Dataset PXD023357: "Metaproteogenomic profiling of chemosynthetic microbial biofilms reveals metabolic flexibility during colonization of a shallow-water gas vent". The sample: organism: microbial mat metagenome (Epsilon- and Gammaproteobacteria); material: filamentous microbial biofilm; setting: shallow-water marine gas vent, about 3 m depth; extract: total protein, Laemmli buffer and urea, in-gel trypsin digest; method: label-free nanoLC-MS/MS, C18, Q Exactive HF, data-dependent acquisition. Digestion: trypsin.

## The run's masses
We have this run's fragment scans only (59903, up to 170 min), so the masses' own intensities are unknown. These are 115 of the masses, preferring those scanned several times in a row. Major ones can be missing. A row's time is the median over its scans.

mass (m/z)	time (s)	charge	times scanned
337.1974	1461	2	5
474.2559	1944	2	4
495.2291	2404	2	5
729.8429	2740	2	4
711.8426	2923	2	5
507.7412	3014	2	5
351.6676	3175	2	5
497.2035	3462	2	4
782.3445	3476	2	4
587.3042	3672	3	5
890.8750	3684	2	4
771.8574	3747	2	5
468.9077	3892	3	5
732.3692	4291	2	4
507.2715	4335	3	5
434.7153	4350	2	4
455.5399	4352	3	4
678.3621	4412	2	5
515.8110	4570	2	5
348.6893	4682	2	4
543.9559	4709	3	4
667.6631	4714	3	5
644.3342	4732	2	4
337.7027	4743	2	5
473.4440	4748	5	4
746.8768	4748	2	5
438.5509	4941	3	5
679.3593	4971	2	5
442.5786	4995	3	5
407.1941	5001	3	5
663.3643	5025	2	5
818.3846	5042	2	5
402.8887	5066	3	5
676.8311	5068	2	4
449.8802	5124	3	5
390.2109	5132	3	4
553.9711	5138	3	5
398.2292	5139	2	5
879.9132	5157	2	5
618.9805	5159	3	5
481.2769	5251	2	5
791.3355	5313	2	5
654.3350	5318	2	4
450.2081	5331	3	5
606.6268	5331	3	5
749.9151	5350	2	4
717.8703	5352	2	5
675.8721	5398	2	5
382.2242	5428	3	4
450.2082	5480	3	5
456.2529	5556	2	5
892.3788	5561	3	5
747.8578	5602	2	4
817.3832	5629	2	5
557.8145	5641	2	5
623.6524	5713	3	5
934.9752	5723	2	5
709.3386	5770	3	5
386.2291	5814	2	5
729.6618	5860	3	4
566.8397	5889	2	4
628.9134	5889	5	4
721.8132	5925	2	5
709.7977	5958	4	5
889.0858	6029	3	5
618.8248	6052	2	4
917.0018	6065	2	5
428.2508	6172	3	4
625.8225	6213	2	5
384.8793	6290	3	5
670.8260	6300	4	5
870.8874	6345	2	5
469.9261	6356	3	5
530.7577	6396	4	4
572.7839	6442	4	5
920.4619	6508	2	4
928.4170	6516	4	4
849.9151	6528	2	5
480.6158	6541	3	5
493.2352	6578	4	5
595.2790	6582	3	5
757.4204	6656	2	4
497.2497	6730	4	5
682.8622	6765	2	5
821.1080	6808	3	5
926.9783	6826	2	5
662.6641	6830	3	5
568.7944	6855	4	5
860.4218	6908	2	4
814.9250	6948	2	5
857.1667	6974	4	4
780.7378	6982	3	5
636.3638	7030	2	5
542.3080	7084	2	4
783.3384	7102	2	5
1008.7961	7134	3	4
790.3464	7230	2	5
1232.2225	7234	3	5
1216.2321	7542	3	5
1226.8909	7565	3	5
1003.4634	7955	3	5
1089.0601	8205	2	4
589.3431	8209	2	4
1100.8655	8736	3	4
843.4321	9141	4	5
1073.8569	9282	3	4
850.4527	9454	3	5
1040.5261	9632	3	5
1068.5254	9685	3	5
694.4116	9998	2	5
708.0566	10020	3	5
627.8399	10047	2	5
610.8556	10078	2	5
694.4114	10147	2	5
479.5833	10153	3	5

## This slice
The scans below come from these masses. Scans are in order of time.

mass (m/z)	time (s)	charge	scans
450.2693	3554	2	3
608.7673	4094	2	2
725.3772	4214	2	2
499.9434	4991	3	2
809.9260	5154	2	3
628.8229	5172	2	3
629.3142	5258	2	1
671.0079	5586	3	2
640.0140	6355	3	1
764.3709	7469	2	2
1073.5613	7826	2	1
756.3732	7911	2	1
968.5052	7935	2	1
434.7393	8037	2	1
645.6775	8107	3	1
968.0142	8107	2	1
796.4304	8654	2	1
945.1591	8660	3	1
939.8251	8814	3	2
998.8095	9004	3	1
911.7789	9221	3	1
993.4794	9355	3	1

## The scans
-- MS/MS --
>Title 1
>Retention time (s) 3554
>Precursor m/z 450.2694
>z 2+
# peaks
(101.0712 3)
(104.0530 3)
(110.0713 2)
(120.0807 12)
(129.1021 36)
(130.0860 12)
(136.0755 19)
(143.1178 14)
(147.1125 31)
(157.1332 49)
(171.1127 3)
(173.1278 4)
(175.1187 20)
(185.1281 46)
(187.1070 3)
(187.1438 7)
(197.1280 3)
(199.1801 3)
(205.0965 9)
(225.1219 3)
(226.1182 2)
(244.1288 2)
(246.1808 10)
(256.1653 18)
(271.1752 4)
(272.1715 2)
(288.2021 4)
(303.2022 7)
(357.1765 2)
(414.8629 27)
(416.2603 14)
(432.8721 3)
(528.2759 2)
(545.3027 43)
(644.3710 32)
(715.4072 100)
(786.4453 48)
Top candidate: LAAVEQLR [99%]
Marked peaks: 175.1187 [y1]; 288.2021 [y2]; 416.2603 [y3]; 545.3027 [y4]; 644.3710 [y5]; 715.4072 [y6]; 786.4453 [y7]; 185.1281 [b2]; 256.1653 [b3]; 271.1752 [y2-NH3]; 528.2759 [y4-NH3]; 157.1332 [a2]; 143.1178 [int(AV-CO)]; 171.1127 [int(AV)]; 357.1765 [int(VEQ)]; 101.0712 [Q immonium]

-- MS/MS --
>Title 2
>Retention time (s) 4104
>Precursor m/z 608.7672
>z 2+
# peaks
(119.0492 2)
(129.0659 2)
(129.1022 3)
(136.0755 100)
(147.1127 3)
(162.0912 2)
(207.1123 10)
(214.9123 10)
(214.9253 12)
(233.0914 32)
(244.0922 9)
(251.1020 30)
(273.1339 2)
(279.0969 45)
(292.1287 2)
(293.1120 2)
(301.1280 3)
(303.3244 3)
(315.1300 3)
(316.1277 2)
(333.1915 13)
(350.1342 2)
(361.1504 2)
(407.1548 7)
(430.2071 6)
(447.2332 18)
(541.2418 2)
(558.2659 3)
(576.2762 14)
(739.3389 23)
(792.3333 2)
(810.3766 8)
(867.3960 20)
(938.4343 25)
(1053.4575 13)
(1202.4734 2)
Top candidate: YDAGAYENWK [99%]
Marked peaks: 147.1127 [y1]; 333.1915 [y2]; 447.2332 [y3]; 576.2762 [y4]; 739.3389 [y5]; 810.3766 [y6]; 867.3960 [y7]; 938.4343 [y8]; 1053.4575 [y9]; 279.0969 [b2]; 350.1342 [b3]; 407.1548 [b4]; 129.1022 [y1-H2O]; 430.2071 [y3-NH3]; 558.2659 [y4-H2O]; 251.1020 [a2]; 129.0659 [int(AG)]; 244.0922 [int(EN)]; 273.1339 [int(NW-CO)]; 292.1287 [int(GAY)]; 293.1120 [int(YE)]; 301.1280 [int(NW)]; 315.1300 [int(DAGA)]; 136.0755 [Y immonium]

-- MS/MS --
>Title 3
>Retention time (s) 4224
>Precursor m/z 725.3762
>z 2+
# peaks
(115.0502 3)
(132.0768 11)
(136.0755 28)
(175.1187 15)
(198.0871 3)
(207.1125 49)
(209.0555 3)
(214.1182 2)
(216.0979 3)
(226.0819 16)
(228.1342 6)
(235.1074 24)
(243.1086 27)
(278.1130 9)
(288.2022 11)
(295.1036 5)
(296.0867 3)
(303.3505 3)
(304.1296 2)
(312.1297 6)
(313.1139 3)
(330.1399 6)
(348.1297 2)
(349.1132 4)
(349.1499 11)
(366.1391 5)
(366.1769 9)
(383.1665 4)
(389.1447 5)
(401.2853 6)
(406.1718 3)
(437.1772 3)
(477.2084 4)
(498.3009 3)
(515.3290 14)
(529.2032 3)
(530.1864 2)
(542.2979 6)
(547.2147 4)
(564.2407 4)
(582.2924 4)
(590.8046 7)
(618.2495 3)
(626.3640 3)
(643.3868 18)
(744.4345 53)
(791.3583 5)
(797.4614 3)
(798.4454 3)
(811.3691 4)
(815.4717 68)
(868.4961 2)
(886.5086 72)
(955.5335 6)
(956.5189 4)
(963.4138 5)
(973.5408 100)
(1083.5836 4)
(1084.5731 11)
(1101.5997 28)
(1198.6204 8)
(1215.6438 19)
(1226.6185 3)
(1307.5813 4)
Top candidate: AYNQSAATQNLLR [50%]; else AYNQSAATQNLIR [50%]
The I/L forms fit the peaks equally well.
Marked peaks (first sequence): 175.1187 [y1]; 288.2022 [y2]; 401.2853 [y3]; 515.3290 [y4]; 643.3868 [y5]; 744.4345 [y6]; 815.4717 [y7]; 886.5086 [y8]; 973.5408 [y9]; 1101.5997 [y10]; 1215.6438 [y11]; 235.1074 [b2]; 349.1499 [b3]; 477.2084 [b4]; 564.2407 [b5]; 498.3009 [y4-NH3]; 626.3640 [y5-NH3]; 797.4614 [y7-H2O]; 798.4454 [y7-NH3]; 868.4961 [y8-H2O]; 955.5335 [y9-H2O]; 956.5189 [y9-NH3]; 1083.5836 [y10-H2O]; 1084.5731 [y10-NH3]; 542.2979 [y10-H2O^2+]; 1198.6204 [y11-NH3]; 547.2147 [b5-NH3]; 618.2495 [b6-NH3]; 207.1125 [a2]; 198.0871 [int(QS-H2O)]; 216.0979 [int(QS)]; 228.1342 [int(NL)]; 243.1086 [int(NQ)]; 278.1130 [int(YN)]; 312.1297 [int(NQS-H2O)]; 330.1399 [int(NQS)]; 406.1718 [int(YNQ)]; 136.0755 [Y immonium]

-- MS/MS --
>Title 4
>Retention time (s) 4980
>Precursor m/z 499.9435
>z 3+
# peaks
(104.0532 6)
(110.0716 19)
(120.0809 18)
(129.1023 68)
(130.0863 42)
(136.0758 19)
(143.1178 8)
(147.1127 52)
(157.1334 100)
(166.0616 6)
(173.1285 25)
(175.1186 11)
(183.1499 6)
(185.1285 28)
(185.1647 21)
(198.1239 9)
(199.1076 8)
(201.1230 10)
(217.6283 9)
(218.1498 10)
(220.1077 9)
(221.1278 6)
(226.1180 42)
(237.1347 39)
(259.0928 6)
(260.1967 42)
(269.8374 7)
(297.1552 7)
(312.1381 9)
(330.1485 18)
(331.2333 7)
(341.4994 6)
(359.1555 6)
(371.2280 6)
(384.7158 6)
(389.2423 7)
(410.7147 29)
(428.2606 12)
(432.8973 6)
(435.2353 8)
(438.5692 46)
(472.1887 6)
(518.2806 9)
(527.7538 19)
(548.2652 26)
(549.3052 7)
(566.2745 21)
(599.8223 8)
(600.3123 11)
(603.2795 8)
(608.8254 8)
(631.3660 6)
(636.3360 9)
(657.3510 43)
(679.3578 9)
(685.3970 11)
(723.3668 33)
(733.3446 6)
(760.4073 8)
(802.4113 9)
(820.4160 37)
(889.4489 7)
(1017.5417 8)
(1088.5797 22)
Top candidate: ALPQAKEELEELK [99%]
Marked peaks: 147.1127 [y1]; 260.1967 [y2]; 389.2423 [y3]; 518.2806 [y4]; 631.3660 [y5]; 760.4073 [y6]; 889.4489 [y7]; 1017.5417 [y8]; 1088.5797 [y9]; 608.8254 [y10^2+]; 657.3510 [y11^2+]; 438.5692 [y11^3+]; 185.1285 [b2]; 129.1023 [y1-H2O]; 130.0863 [y1-NH3]; 371.2280 [y3-H2O]; 599.8223 [y10-H2O^2+]; 600.3123 [y10-NH3^2+]; 157.1334 [a2]; 297.1552 [int(PQA)]

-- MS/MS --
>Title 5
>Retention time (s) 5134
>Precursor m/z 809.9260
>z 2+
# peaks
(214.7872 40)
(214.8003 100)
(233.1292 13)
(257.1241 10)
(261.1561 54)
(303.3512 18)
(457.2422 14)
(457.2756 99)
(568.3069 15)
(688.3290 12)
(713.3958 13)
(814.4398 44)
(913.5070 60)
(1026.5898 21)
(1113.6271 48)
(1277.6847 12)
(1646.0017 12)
Top candidate: STGPYSLVTQQPVGGK [90%]
Marked peaks: 261.1561 [y3]; 457.2756 [y5]; 713.3958 [y7]; 814.4398 [y8]; 913.5070 [y9]; 1026.5898 [y10]; 1113.6271 [y11]; 568.3069 [y6-NH3]; 688.3290 [b7-H2O]; 257.1241 [int(QQ)]; 457.2422 [int(VTQQ)]

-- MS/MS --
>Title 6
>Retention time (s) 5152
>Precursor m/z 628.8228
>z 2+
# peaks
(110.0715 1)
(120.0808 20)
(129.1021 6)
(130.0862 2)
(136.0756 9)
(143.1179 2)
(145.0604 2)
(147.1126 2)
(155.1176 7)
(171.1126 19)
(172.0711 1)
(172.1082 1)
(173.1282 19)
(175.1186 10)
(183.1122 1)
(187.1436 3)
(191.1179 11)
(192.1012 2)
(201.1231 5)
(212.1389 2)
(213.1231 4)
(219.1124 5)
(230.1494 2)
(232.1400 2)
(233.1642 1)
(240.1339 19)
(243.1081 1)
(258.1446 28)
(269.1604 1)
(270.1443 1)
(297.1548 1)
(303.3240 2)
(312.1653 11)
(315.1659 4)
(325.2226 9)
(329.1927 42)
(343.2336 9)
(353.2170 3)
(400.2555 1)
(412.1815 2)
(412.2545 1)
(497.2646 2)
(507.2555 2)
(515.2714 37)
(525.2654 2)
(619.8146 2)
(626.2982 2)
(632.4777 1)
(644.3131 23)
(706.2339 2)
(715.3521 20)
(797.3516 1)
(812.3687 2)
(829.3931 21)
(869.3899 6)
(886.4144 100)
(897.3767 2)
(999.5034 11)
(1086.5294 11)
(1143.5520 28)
Top candidate: IGSIGNAEWPGR [99%]
Marked peaks: 175.1186 [y1]; 232.1400 [y2]; 329.1927 [y3]; 515.2714 [y4]; 644.3131 [y5]; 715.3521 [y6]; 829.3931 [y7]; 886.4144 [y8]; 999.5034 [y9]; 1086.5294 [y10]; 1143.5520 [y11]; 171.1126 [b2]; 258.1446 [b3]; 312.1653 [y3-NH3]; 497.2646 [y4-H2O]; 626.2982 [y5-H2O]; 812.3687 [y7-NH3]; 869.3899 [y8-NH3]; 240.1339 [b3-H2O]; 353.2170 [b4-H2O]; 525.2654 [b6-NH3]; 143.1179 [a2]; 230.1494 [a3]; 619.8146 [parent-H2O^2+]; 145.0604 [int(GS)]; 172.0711 [int(GN)]; 173.1282 [int(SI-CO)]; 183.1122 [int(SI-H2O)]; 201.1231 [int(SI)]; 243.1081 [int(GNA)]; 315.1659 [int(GSIG)]

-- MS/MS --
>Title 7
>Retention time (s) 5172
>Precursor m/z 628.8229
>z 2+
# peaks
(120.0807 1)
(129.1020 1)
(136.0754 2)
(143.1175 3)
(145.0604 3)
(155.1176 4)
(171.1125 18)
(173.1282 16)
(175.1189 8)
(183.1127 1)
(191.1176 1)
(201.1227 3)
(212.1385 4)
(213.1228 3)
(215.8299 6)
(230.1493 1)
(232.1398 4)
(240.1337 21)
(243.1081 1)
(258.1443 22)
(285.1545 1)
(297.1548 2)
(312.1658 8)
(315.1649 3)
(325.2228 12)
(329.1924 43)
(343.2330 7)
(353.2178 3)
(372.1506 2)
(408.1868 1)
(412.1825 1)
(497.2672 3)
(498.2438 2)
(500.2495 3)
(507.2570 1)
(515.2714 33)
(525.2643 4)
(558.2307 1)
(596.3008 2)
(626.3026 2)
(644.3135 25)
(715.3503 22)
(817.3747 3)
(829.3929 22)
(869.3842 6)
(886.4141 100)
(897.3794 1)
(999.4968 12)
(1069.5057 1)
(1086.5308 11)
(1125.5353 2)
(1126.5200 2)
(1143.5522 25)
The same precursor as scan 6 and at about the same time. The peaks in common include that scan's y4, y5, y6, y7, y8, y9, y10 and y11.
Top candidate: IGSIGNAEWPGR [99%]
Marked peaks: 175.1189 [y1]; 232.1398 [y2]; 329.1924 [y3]; 515.2714 [y4]; 644.3135 [y5]; 715.3503 [y6]; 829.3929 [y7]; 886.4141 [y8]; 999.4968 [y9]; 500.2495 [y9^2+]; 1086.5308 [y10]; 1143.5522 [y11]; 171.1125 [b2]; 258.1443 [b3]; 312.1658 [y3-NH3]; 498.2438 [y4-NH3]; 626.3026 [y5-H2O]; 869.3842 [y8-NH3]; 1069.5057 [y10-NH3]; 1125.5353 [y11-H2O]; 1126.5200 [y11-NH3]; 240.1337 [b3-H2O]; 353.2178 [b4-H2O]; 525.2643 [b6-NH3]; 596.3008 [b7-NH3]; 143.1175 [a2]; 230.1493 [a3]; 145.0604 [int(GS)]; 173.1282 [int(SI-CO)]; 183.1127 [int(SI-H2O)]; 201.1227 [int(SI)]; 243.1081 [int(GNA)]; 285.1545 [int(IGN)]; 315.1649 [int(GSIG)]; 372.1506 [int(GNAE)]

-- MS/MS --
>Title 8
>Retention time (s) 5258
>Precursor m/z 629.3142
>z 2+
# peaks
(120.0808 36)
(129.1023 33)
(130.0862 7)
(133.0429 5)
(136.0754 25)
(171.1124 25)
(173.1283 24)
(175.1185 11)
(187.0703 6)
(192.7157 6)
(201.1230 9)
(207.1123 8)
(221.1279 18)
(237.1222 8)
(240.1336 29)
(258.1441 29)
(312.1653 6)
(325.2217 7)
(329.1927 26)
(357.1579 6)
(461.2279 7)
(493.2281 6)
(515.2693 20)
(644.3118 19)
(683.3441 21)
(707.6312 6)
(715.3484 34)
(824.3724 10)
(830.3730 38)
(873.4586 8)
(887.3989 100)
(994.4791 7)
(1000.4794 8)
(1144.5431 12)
Compared with scan 7, this peptide measures about 0.98 Da heavier. Recurring here: that scan's b2, b3, y1, y3, y4, y5 and y6. Shifted by that mass: scan 7's y7 to 830.3730, y8 to 887.3989, y9 to 1000.4794, y11 to 1144.5431.
Top candidate: IGSIGN(deam)AEWPGR [99%]
Marked peaks: 175.1185 [y1]; 329.1927 [y3]; 515.2693 [y4]; 644.3118 [y5]; 715.3484 [y6]; 830.3730 [y7]; 887.3989 [y8]; 1000.4794 [y9]; 1144.5431 [y11]; 171.1124 [b2]; 258.1441 [b3]; 312.1653 [y3-NH3]; 240.1336 [b3-H2O]; 173.1283 [int(SI-CO)]; 187.0703 [int(N(deam)A)]; 201.1230 [int(SI)]

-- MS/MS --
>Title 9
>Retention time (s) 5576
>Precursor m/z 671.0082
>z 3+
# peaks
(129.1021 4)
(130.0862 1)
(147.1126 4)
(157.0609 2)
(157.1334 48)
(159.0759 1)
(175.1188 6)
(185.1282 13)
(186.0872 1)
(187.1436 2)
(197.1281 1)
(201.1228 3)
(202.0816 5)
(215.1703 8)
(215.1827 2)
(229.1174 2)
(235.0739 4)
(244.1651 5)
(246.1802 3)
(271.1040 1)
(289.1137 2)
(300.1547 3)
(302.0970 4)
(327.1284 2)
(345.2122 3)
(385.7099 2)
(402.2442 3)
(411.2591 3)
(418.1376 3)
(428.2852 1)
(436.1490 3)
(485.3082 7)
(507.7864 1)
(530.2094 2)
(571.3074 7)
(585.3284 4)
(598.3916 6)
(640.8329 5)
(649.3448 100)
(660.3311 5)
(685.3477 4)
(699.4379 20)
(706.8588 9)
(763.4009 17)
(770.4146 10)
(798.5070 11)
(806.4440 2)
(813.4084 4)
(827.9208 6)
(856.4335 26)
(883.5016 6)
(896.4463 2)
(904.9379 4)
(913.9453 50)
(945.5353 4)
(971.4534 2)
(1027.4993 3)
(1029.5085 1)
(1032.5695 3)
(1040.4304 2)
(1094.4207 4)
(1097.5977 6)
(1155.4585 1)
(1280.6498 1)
Top candidate: AIDGELDPVIGRDEEVQR [99%]
Marked peaks: 175.1188 [y1]; 402.2442 [y3]; 660.3311 [y5]; 649.3448 [y11^2+]; 706.8588 [y12^2+]; 763.4009 [y13^2+]; 827.9208 [y14^2+]; 856.4335 [y15^2+]; 913.9453 [y16^2+]; 185.1282 [b2]; 300.1547 [b3]; 971.4534 [y8-NH3]; 1280.6498 [y11-NH3]; 640.8329 [y11-NH3^2+]; 904.9379 [y16-H2O^2+]; 157.1334 [a2]; 197.1281 [int(PV)]; 201.1228 [int(ID-CO)]; 229.1174 [int(ID)]; 302.0970 [int(DGE)]

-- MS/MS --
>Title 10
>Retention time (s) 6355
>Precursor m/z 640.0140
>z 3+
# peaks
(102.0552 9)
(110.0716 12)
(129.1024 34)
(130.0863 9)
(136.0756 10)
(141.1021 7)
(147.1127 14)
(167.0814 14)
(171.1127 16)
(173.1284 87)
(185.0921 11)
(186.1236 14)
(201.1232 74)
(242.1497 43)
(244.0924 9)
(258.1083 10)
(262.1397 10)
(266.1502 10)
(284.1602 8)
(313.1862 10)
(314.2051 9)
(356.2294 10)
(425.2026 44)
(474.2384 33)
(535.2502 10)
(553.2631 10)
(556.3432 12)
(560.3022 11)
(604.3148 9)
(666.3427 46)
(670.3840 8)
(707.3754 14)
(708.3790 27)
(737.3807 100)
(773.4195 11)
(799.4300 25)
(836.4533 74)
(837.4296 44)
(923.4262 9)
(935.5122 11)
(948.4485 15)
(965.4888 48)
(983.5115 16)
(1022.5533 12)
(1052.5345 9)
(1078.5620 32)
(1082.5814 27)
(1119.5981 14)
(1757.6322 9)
Top candidate: GKGISINEPSVVAIQYDK [99%]
Marked peaks: 147.1127 [y1]; 262.1397 [y2]; 425.2026 [y3]; 553.2631 [y4]; 666.3427 [y5]; 737.3807 [y6]; 836.4533 [y7]; 935.5122 [y8]; 1022.5533 [y9]; 1119.5981 [y10]; 560.3022 [y10^2+]; 186.1236 [b2]; 356.2294 [b4]; 556.3432 [b6]; 670.3840 [b7]; 799.4300 [b8]; 983.5115 [b10]; 1082.5814 [b11]; 129.1024 [y1-H2O]; 130.0863 [y1-NH3]; 535.2502 [y4-H2O]; 965.4888 [b10-H2O]; 167.0814 [int(PS-H2O)]; 171.1127 [int(GI)]; 173.1284 [int(IS-CO)]; 185.0921 [int(PS)]; 201.1232 [int(IS)]; 242.1497 [int(IQ)]; 244.0924 [int(NE)]; 266.1502 [int(PSV-H2O)]; 284.1602 [int(PSV)]; 313.1862 [int(AIQ)]; 314.2051 [int(ISI)]; 102.0552 [E immonium]; 136.0756 [Y immonium]

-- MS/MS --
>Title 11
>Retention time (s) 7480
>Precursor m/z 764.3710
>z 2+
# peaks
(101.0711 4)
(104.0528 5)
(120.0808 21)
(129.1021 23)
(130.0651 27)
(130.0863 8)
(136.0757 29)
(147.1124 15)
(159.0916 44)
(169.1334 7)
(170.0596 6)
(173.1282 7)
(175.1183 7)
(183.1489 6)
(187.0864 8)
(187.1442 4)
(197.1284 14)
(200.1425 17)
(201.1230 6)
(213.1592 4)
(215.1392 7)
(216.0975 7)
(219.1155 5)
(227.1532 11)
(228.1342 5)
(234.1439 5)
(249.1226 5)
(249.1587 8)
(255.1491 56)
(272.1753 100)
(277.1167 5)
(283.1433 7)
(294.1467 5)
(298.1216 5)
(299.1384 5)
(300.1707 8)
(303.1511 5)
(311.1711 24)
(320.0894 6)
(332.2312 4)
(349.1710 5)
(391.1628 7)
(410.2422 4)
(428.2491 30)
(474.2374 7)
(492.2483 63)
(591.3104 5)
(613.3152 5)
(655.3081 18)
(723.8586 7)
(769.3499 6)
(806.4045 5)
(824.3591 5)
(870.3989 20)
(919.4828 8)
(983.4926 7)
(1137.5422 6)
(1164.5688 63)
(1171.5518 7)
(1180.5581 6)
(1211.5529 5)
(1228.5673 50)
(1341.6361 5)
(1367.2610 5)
Top candidate: WLGGMLTNYPTM(ox)K [99%]
Marked peaks: 147.1124 [y1]; 294.1467 [y2]; 492.2483 [y4]; 655.3081 [y5]; 769.3499 [y6]; 870.3989 [y7]; 983.4926 [y8]; 1171.5518 [y10]; 1228.5673 [y11]; 1341.6361 [y12]; 300.1707 [b2]; 129.1021 [y1-H2O]; 130.0863 [y1-NH3]; 277.1167 [y2-NH3]; 428.2491 [y4-CH4SO]; 474.2374 [y4-H2O]; 591.3104 [y5-CH4SO]; 806.4045 [y7-CH4SO]; 919.4828 [y8-CH4SO]; 1164.5688 [y11-CH4SO]; 1211.5529 [y11-NH3]; 272.1753 [a2]; 187.1442 [int(LT-CO)]; 197.1284 [int(LT-H2O)]; 215.1392 [int(LT)]; 216.0975 [int(TN)]; 228.1342 [int(LGG)]; 104.0528 [M immonium]; 136.0757 [Y immonium]; 159.0916 [W immonium]

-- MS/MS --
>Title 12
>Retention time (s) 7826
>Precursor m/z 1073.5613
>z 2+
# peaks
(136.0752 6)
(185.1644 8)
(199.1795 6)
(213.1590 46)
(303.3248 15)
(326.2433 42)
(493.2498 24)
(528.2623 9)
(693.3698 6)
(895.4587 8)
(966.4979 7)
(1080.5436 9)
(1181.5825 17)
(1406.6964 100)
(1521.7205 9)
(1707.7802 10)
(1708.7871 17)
Top candidate: VLLIDADPQTNATTSLGFNR [99%]
Marked peaks: 493.2498 [y4]; 693.3698 [y6]; 895.4587 [y8]; 966.4979 [y9]; 1080.5436 [y10]; 1181.5825 [y11]; 1406.6964 [y13]; 1521.7205 [y14]; 1707.7802 [y16]; 213.1590 [b2]; 326.2433 [b3]; 185.1644 [a2]; 1708.7871 [y16 13C]

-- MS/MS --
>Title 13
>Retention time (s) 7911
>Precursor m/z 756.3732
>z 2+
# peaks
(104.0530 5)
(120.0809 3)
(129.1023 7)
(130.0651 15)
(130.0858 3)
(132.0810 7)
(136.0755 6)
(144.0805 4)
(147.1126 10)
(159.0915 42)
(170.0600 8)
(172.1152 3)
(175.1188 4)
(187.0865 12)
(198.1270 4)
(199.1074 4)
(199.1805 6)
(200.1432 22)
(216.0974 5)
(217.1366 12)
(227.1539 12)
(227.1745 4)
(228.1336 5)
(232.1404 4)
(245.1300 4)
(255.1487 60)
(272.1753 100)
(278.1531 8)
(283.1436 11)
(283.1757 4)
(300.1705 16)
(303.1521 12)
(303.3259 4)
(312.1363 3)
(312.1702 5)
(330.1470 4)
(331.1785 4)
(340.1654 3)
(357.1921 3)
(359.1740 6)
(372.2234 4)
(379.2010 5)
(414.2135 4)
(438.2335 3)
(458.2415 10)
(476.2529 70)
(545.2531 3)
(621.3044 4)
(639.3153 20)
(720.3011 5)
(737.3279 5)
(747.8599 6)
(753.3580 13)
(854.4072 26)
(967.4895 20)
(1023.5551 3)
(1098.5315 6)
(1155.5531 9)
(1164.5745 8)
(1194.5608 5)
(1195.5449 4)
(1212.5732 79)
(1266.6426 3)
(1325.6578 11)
Relative to scan 11, the neutral mass is about 16.00 Da lighter. The peaks in common include that scan's b2 and y1. Shifted by that mass: that scan's y2 to 278.1531, y4 to 476.2529, y5 to 639.3153, y6 to 753.3580, y7 to 854.4072.
Top candidate: WLGGMLTNYPTMK [99%]
Marked peaks: 147.1126 [y1]; 278.1531 [y2]; 379.2010 [y3]; 476.2529 [y4]; 639.3153 [y5]; 753.3580 [y6]; 854.4072 [y7]; 967.4895 [y8]; 1098.5315 [y9]; 1155.5531 [y10]; 1212.5732 [y11]; 1325.6578 [y12]; 300.1705 [b2]; 357.1921 [b3]; 414.2135 [b4]; 545.2531 [b5]; 129.1023 [y1-H2O]; 130.0858 [y1-NH3]; 458.2415 [y4-H2O]; 621.3044 [y5-H2O]; 1194.5608 [y11-H2O]; 1195.5449 [y11-NH3]; 272.1753 [a2]; 747.8599 [parent-NH3^2+]; 199.1074 [int(PT)]; 216.0974 [int(TN)]; 217.1366 [int(ML-CO)]; 228.1336 [int(LGG)]; 245.1300 [int(ML)]; 312.1363 [int(PTM-H2O)]; 330.1470 [int(PTM)]; 359.1740 [int(LGGM)]; 104.0530 [M immonium]; 136.0755 [Y immonium]; 159.0915 [W immonium]

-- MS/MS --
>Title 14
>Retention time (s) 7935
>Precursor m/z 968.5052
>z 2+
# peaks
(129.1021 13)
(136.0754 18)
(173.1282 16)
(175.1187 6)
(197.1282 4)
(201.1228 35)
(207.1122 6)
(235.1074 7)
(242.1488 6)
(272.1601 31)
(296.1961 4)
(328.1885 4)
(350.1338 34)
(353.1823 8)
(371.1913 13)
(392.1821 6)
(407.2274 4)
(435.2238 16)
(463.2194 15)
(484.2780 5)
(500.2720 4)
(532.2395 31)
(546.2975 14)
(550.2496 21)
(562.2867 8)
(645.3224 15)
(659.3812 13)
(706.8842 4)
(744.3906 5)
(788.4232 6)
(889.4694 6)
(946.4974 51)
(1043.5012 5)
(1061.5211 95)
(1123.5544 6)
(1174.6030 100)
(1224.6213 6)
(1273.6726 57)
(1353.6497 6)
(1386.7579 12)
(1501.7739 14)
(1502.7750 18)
Top candidate: SIAYDIVLN(deam)GTELGGGSIR [99%]
Marked peaks: 175.1187 [y1]; 546.2975 [y6]; 659.3812 [y7]; 788.4232 [y8]; 889.4694 [y9]; 946.4974 [y10]; 1061.5211 [y11]; 1174.6030 [y12]; 1273.6726 [y13]; 1386.7579 [y14]; 1501.7739 [y15]; 201.1228 [b2]; 272.1601 [b3]; 435.2238 [b4]; 550.2496 [b5]; 1043.5012 [y11-H2O]; 532.2395 [b5-H2O]; 645.3224 [b6-H2O]; 744.3906 [b7-H2O]; 173.1282 [a2]; 407.2274 [a4]; 207.1122 [int(AY-CO)]; 235.1074 [int(AY)]; 328.1885 [int(DIV)]; 350.1338 [int(AYD)]; 392.1821 [int(YDI)]; 463.2194 [int(IAYD)]; 136.0754 [Y immonium]; 1502.7750 [y15 13C]

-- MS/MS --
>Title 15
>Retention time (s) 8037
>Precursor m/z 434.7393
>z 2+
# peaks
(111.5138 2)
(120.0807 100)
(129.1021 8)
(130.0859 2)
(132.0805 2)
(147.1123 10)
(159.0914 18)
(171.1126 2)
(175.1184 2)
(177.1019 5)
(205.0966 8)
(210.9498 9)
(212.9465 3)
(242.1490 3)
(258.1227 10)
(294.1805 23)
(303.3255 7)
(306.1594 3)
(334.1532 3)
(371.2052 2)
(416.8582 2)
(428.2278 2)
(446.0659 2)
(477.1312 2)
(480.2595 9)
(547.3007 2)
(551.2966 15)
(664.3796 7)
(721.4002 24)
Top candidate: FGIAWFK [99%]
Marked peaks: 147.1123 [y1]; 294.1805 [y2]; 480.2595 [y3]; 551.2966 [y4]; 664.3796 [y5]; 721.4002 [y6]; 205.0966 [b2]; 129.1021 [y1-H2O]; 130.0859 [y1-NH3]; 371.2052 [b4-H2O]; 177.1019 [a2]; 171.1126 [int(GI)]; 242.1490 [int(GIA)]; 258.1227 [int(AW)]; 306.1594 [int(WF-CO)]; 334.1532 [int(WF)]; 428.2278 [int(GIAW)]; 120.0807 [F immonium]; 159.0914 [W immonium]

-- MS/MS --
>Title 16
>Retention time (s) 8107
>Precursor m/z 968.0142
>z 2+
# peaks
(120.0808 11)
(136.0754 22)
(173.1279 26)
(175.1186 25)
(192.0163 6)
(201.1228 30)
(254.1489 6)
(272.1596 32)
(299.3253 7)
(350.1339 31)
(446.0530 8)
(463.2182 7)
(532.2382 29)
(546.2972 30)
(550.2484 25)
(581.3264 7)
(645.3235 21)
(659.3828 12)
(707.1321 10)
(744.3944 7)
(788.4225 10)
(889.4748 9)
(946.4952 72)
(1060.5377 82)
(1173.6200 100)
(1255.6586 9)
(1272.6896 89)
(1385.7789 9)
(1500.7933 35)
Against scan 14, this peptide measures about 0.98 Da lighter. The peaks in common include that scan's b3, b5, y1, y6, y7, y8, y9 and y10. Shifted by that mass: that scan's y11 to 1060.5377, y12 to 1173.6200, y13 to 1272.6896, y14 to 1385.7789, y15 to 1500.7933.
Top candidate: SIAYDIVLNGTELGGGSIR [99%]
Marked peaks: 175.1186 [y1]; 546.2972 [y6]; 659.3828 [y7]; 788.4225 [y8]; 889.4748 [y9]; 946.4952 [y10]; 1060.5377 [y11]; 1173.6200 [y12]; 1272.6896 [y13]; 1385.7789 [y14]; 1500.7933 [y15]; 201.1228 [b2]; 272.1596 [b3]; 550.2484 [b5]; 1255.6586 [y13-NH3]; 254.1489 [b3-H2O]; 532.2382 [b5-H2O]; 645.3235 [b6-H2O]; 744.3944 [b7-H2O]; 173.1279 [a2]; 350.1339 [int(AYD)]; 463.2182 [int(IAYD)]; 136.0754 [Y immonium]

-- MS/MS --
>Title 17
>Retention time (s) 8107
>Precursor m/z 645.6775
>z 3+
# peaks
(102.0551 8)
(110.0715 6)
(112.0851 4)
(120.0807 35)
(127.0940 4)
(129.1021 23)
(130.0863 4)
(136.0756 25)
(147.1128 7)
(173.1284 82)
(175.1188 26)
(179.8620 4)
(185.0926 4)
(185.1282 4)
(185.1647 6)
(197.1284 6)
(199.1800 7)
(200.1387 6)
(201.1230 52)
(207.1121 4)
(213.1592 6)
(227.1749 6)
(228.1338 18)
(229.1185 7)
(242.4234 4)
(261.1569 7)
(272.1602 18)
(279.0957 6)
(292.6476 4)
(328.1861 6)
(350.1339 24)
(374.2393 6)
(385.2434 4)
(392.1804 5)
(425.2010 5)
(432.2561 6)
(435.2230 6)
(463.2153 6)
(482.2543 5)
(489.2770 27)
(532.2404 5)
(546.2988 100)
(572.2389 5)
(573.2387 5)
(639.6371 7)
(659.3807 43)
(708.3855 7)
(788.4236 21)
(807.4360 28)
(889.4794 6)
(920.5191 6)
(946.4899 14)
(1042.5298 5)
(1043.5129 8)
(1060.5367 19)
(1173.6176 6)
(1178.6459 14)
Same neutral mass as scan 16, at another charge and at about the same time. Recurring here: that scan's y1, y6, y7, y8, y9, y10, y11 and y12.
Top candidate: SIAYDIVLNGTELGGGSIR [99%]
Marked peaks: 175.1188 [y1]; 432.2561 [y4]; 489.2770 [y5]; 546.2988 [y6]; 659.3807 [y7]; 788.4236 [y8]; 889.4794 [y9]; 946.4899 [y10]; 1060.5367 [y11]; 1173.6176 [y12]; 201.1230 [b2]; 272.1602 [b3]; 435.2230 [b4]; 1042.5298 [y11-H2O]; 1043.5129 [y11-NH3]; 532.2404 [b5-H2O]; 173.1284 [a2]; 185.1282 [int(IA)]; 185.1647 [int(IV-CO)]; 200.1387 [int(LN-CO)]; 213.1592 [int(IV)]; 228.1338 [int(LN)]; 229.1185 [int(DI)]; 279.0957 [int(YD)]; 328.1861 [int(DIV)]; 350.1339 [int(AYD)]; 392.1804 [int(YDI)]; 463.2153 [int(IAYD)]; 102.0551 [E immonium]; 112.0851 [R-NH3 immonium]; 136.0756 [Y immonium]

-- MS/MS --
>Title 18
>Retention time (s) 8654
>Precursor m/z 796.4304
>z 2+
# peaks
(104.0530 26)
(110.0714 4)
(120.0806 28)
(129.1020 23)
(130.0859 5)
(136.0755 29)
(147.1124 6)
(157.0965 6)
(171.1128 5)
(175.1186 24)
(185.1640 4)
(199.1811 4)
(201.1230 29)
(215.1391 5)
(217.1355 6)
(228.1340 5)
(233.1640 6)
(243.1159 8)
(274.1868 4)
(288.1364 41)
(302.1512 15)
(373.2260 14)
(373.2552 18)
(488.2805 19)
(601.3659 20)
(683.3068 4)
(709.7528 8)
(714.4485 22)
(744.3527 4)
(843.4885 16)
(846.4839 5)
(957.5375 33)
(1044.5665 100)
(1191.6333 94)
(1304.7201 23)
Top candidate: VGMLFSNEIIDVVR [99%]
Marked peaks: 175.1186 [y1]; 274.1868 [y2]; 373.2552 [y3]; 488.2805 [y4]; 601.3659 [y5]; 714.4485 [y6]; 843.4885 [y7]; 957.5375 [y8]; 1044.5665 [y9]; 1191.6333 [y10]; 1304.7201 [y11]; 157.0965 [b2]; 288.1364 [b3]; 129.1020 [a2]; 302.1512 [int(GML)]; 104.0530 [M immonium]; 120.0806 [F immonium]

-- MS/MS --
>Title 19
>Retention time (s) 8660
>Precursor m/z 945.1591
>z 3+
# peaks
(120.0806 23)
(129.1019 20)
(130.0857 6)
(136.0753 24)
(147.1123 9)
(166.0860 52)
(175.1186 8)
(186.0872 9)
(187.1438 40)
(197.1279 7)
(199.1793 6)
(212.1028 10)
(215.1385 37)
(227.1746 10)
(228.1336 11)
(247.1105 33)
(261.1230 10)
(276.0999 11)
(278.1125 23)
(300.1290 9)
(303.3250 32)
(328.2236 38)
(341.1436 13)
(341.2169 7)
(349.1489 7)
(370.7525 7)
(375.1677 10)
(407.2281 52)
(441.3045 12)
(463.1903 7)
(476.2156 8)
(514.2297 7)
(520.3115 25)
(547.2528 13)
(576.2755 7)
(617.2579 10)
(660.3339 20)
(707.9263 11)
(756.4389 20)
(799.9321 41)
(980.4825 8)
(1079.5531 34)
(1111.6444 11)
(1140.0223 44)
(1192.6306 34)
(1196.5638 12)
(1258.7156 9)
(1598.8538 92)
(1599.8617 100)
Top candidate: VM(ox)QTALYNANIPNEFEILHVLPYK [99%]
Marked peaks: 147.1123 [y1]; 407.2281 [y3]; 520.3115 [y4]; 756.4389 [y6]; 1111.6444 [y9]; 1258.7156 [y10]; 1598.8538 [y13]; 799.9321 [y13^2+]; 247.1105 [b2]; 375.1677 [b3]; 476.2156 [b4]; 547.2528 [b5]; 660.3339 [b6]; 129.1019 [y1-H2O]; 130.0857 [y1-NH3]; 300.1290 [int(NAN)]; 341.1436 [int(PNE)]; 349.1489 [int(YNA)]; 463.1903 [int(YNAN)]; 617.2579 [int(PNEFE)]; 120.0806 [F immonium]; 136.0753 [Y immonium]; 1599.8617 [y13 13C]

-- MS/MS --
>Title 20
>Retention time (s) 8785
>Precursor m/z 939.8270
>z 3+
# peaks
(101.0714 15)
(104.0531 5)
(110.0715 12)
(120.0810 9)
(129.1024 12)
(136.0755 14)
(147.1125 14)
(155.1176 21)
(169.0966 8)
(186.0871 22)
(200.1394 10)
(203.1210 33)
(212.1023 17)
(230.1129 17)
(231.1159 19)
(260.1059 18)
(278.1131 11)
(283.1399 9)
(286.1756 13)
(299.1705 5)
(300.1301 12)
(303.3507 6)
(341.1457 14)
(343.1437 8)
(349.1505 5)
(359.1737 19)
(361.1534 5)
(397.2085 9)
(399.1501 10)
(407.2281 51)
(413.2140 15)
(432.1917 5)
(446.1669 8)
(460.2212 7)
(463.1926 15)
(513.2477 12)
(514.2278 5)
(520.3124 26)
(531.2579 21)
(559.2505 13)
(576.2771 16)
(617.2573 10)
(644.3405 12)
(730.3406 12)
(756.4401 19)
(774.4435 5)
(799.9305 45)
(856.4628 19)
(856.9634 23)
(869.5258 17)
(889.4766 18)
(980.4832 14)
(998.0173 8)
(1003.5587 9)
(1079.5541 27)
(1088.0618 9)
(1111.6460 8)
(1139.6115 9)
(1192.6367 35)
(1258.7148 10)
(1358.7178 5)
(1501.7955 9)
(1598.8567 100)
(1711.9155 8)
Against scan 19, this peptide measures about 16.00 Da lighter. The peaks in common include scan 19's y1, y3, y4, y6, y9, y10, y13 and y13^2+. Moved by the same mass: scan 19's b2 to 231.1159, b3 to 359.1737, b4 to 460.2212, b5 to 531.2579, b6 to 644.3405.
Top candidate: VMQTALYNANIPNEFEILHVLPYK [99%]
Marked peaks: 147.1125 [y1]; 407.2281 [y3]; 520.3124 [y4]; 756.4401 [y6]; 869.5258 [y7]; 1111.6460 [y9]; 1258.7148 [y10]; 1501.7955 [y12]; 1598.8567 [y13]; 799.9305 [y13^2+]; 856.4628 [y14^2+]; 231.1159 [b2]; 359.1737 [b3]; 460.2212 [b4]; 531.2579 [b5]; 644.3405 [b6]; 129.1024 [y1-H2O]; 513.2477 [b5-H2O]; 514.2278 [b5-NH3]; 203.1210 [a2]; 186.0871 [int(NA)]; 212.1023 [int(PN)]; 230.1129 [int(QT)]; 260.1059 [int(MQ)]; 278.1131 [int(YN)]; 286.1756 [int(TAL)]; 299.1705 [int(ANI)]; 300.1301 [int(NAN)]; 341.1457 [int(PNE)]; 343.1437 [int(MQT-H2O)]; 349.1505 [int(YNA)]; 361.1534 [int(MQT)]; 413.2140 [int(NANI)]; 432.1917 [int(MQTA)]; 463.1926 [int(YNAN)]; 617.2573 [int(PNEFE)]; 730.3406 [int(PNEFEI)]; 101.0714 [Q immonium]; 104.0531 [M immonium]; 110.0715 [H immonium]; 120.0810 [F immonium]; 136.0755 [Y immonium]; 856.9634 [y14^2+ 13C]

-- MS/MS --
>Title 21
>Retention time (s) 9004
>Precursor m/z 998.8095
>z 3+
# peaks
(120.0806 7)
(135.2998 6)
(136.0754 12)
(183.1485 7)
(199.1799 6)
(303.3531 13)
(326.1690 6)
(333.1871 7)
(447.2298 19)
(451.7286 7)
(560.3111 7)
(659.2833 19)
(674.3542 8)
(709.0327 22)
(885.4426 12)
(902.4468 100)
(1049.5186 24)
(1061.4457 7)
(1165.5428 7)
Top candidate: LLPLDWM(ox)PLSEQYNNDFPMNLNTGR [90%]
Marked peaks: 333.1871 [y3]; 447.2298 [y4]; 560.3111 [y5]; 674.3542 [y6]; 902.4468 [y8]; 451.7286 [y8^2+]; 1049.5186 [y9]; 885.4426 [b7]; 199.1799 [a2]; 326.1690 [int(PLD)]; 659.2833 [int(PLDWM(ox))]; 120.0806 [F immonium]; 136.0754 [Y immonium]

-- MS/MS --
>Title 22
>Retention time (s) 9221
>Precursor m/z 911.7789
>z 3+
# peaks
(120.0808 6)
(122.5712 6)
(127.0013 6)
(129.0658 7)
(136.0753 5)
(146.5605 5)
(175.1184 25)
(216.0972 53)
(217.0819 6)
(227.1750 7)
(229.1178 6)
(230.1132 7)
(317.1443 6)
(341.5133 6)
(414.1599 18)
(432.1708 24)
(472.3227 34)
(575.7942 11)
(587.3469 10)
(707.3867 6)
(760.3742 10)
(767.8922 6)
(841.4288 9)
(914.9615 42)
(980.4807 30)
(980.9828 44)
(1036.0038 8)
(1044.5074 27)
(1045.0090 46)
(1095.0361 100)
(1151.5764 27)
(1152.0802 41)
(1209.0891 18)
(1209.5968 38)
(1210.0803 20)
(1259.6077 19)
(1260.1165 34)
Top candidate: TNTDITQMFFVVADYERDDALLR [99%]
Marked peaks: 175.1184 [y1]; 472.3227 [y4]; 587.3469 [y5]; 575.7942 [y9^2+]; 767.8922 [y13^2+]; 841.4288 [y14^2+]; 914.9615 [y15^2+]; 980.4807 [y16^2+]; 1044.5074 [y17^2+]; 1095.0361 [y18^2+]; 1151.5764 [y19^2+]; 1209.0891 [y20^2+]; 1259.6077 [y21^2+]; 216.0972 [b2]; 317.1443 [b3]; 432.1708 [b4]; 1036.0038 [y17-NH3^2+]; 414.1599 [b4-H2O]; 217.0819 [int(TD)]; 227.1750 [int(LL)]; 229.1178 [int(DI)]; 230.1132 [int(TQ)]; 120.0808 [F immonium]; 136.0753 [Y immonium]; 980.9828 [y16^2+ 13C]; 1045.0090 [y17^2+ 13C]; 1152.0802 [y19^2+ 13C]; 1209.5968 [y20^2+ 13C]; 1260.1165 [y21^2+ 13C]

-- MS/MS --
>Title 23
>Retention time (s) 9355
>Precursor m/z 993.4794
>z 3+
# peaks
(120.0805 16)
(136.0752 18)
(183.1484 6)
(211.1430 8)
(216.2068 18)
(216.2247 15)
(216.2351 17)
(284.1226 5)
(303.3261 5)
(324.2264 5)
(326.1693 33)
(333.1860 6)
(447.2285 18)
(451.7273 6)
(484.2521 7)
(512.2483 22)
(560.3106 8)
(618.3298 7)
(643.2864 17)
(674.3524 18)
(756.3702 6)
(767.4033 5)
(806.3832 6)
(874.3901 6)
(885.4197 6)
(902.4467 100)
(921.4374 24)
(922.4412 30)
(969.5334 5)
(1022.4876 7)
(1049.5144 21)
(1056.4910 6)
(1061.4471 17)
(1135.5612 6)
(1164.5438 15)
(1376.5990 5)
Against scan 21, the neutral mass is about 15.99 Da lighter. Recurring here: that scan's y3, y4, y5, y6, y8, y8^2+ and y9.
Top candidate: LLPLDWMPLSEQYNNDFPMNLNTGR [90%]
Marked peaks: 333.1860 [y3]; 447.2285 [y4]; 560.3106 [y5]; 674.3524 [y6]; 902.4467 [y8]; 451.7273 [y8^2+]; 1049.5144 [y9]; 1164.5438 [y10]; 324.2264 [b3]; 885.4197 [y8-NH3]; 183.1484 [int(LP-CO)]; 211.1430 [int(LP)]; 326.1693 [int(PLD)]; 512.2483 [int(PLDW)]; 643.2864 [int(PLDWM)]; 120.0805 [F immonium]; 136.0752 [Y immonium]

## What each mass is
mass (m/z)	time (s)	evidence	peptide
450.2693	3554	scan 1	LAAVEQLR
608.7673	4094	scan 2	YDAGAYENWK
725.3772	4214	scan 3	AYNQSAATQNLLR (I or L uncertain)
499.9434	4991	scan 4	ALPQAKEELEELK
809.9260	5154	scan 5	STGPYSLVTQQPVGGK
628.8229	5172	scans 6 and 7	IGSIGNAEWPGR
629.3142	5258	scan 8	IGSIGN(deam)AEWPGR
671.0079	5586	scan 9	AIDGELDPVIGRDEEVQR
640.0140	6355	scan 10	GKGISINEPSVVAIQYDK
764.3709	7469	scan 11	WLGGMLTNYPTM(ox)K
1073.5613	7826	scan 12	VLLIDADPQTNATTSLGFNR
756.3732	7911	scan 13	WLGGMLTNYPTMK
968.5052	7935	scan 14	SIAYDIVLN(deam)GTELGGGSIR
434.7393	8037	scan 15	FGIAWFK
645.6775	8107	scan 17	SIAYDIVLNGTELGGGSIR
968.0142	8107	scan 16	SIAYDIVLNGTELGGGSIR
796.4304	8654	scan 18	VGMLFSNEIIDVVR
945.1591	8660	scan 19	VM(ox)QTALYNANIPNEFEILHVLPYK
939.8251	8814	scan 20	VMQTALYNANIPNEFEILHVLPYK
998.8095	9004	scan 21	LLPLDWM(ox)PLSEQYNNDFPMNLNTGR
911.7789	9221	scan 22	TNTDITQMFFVVADYERDDALLR
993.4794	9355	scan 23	LLPLDWMPLSEQYNNDFPMNLNTGR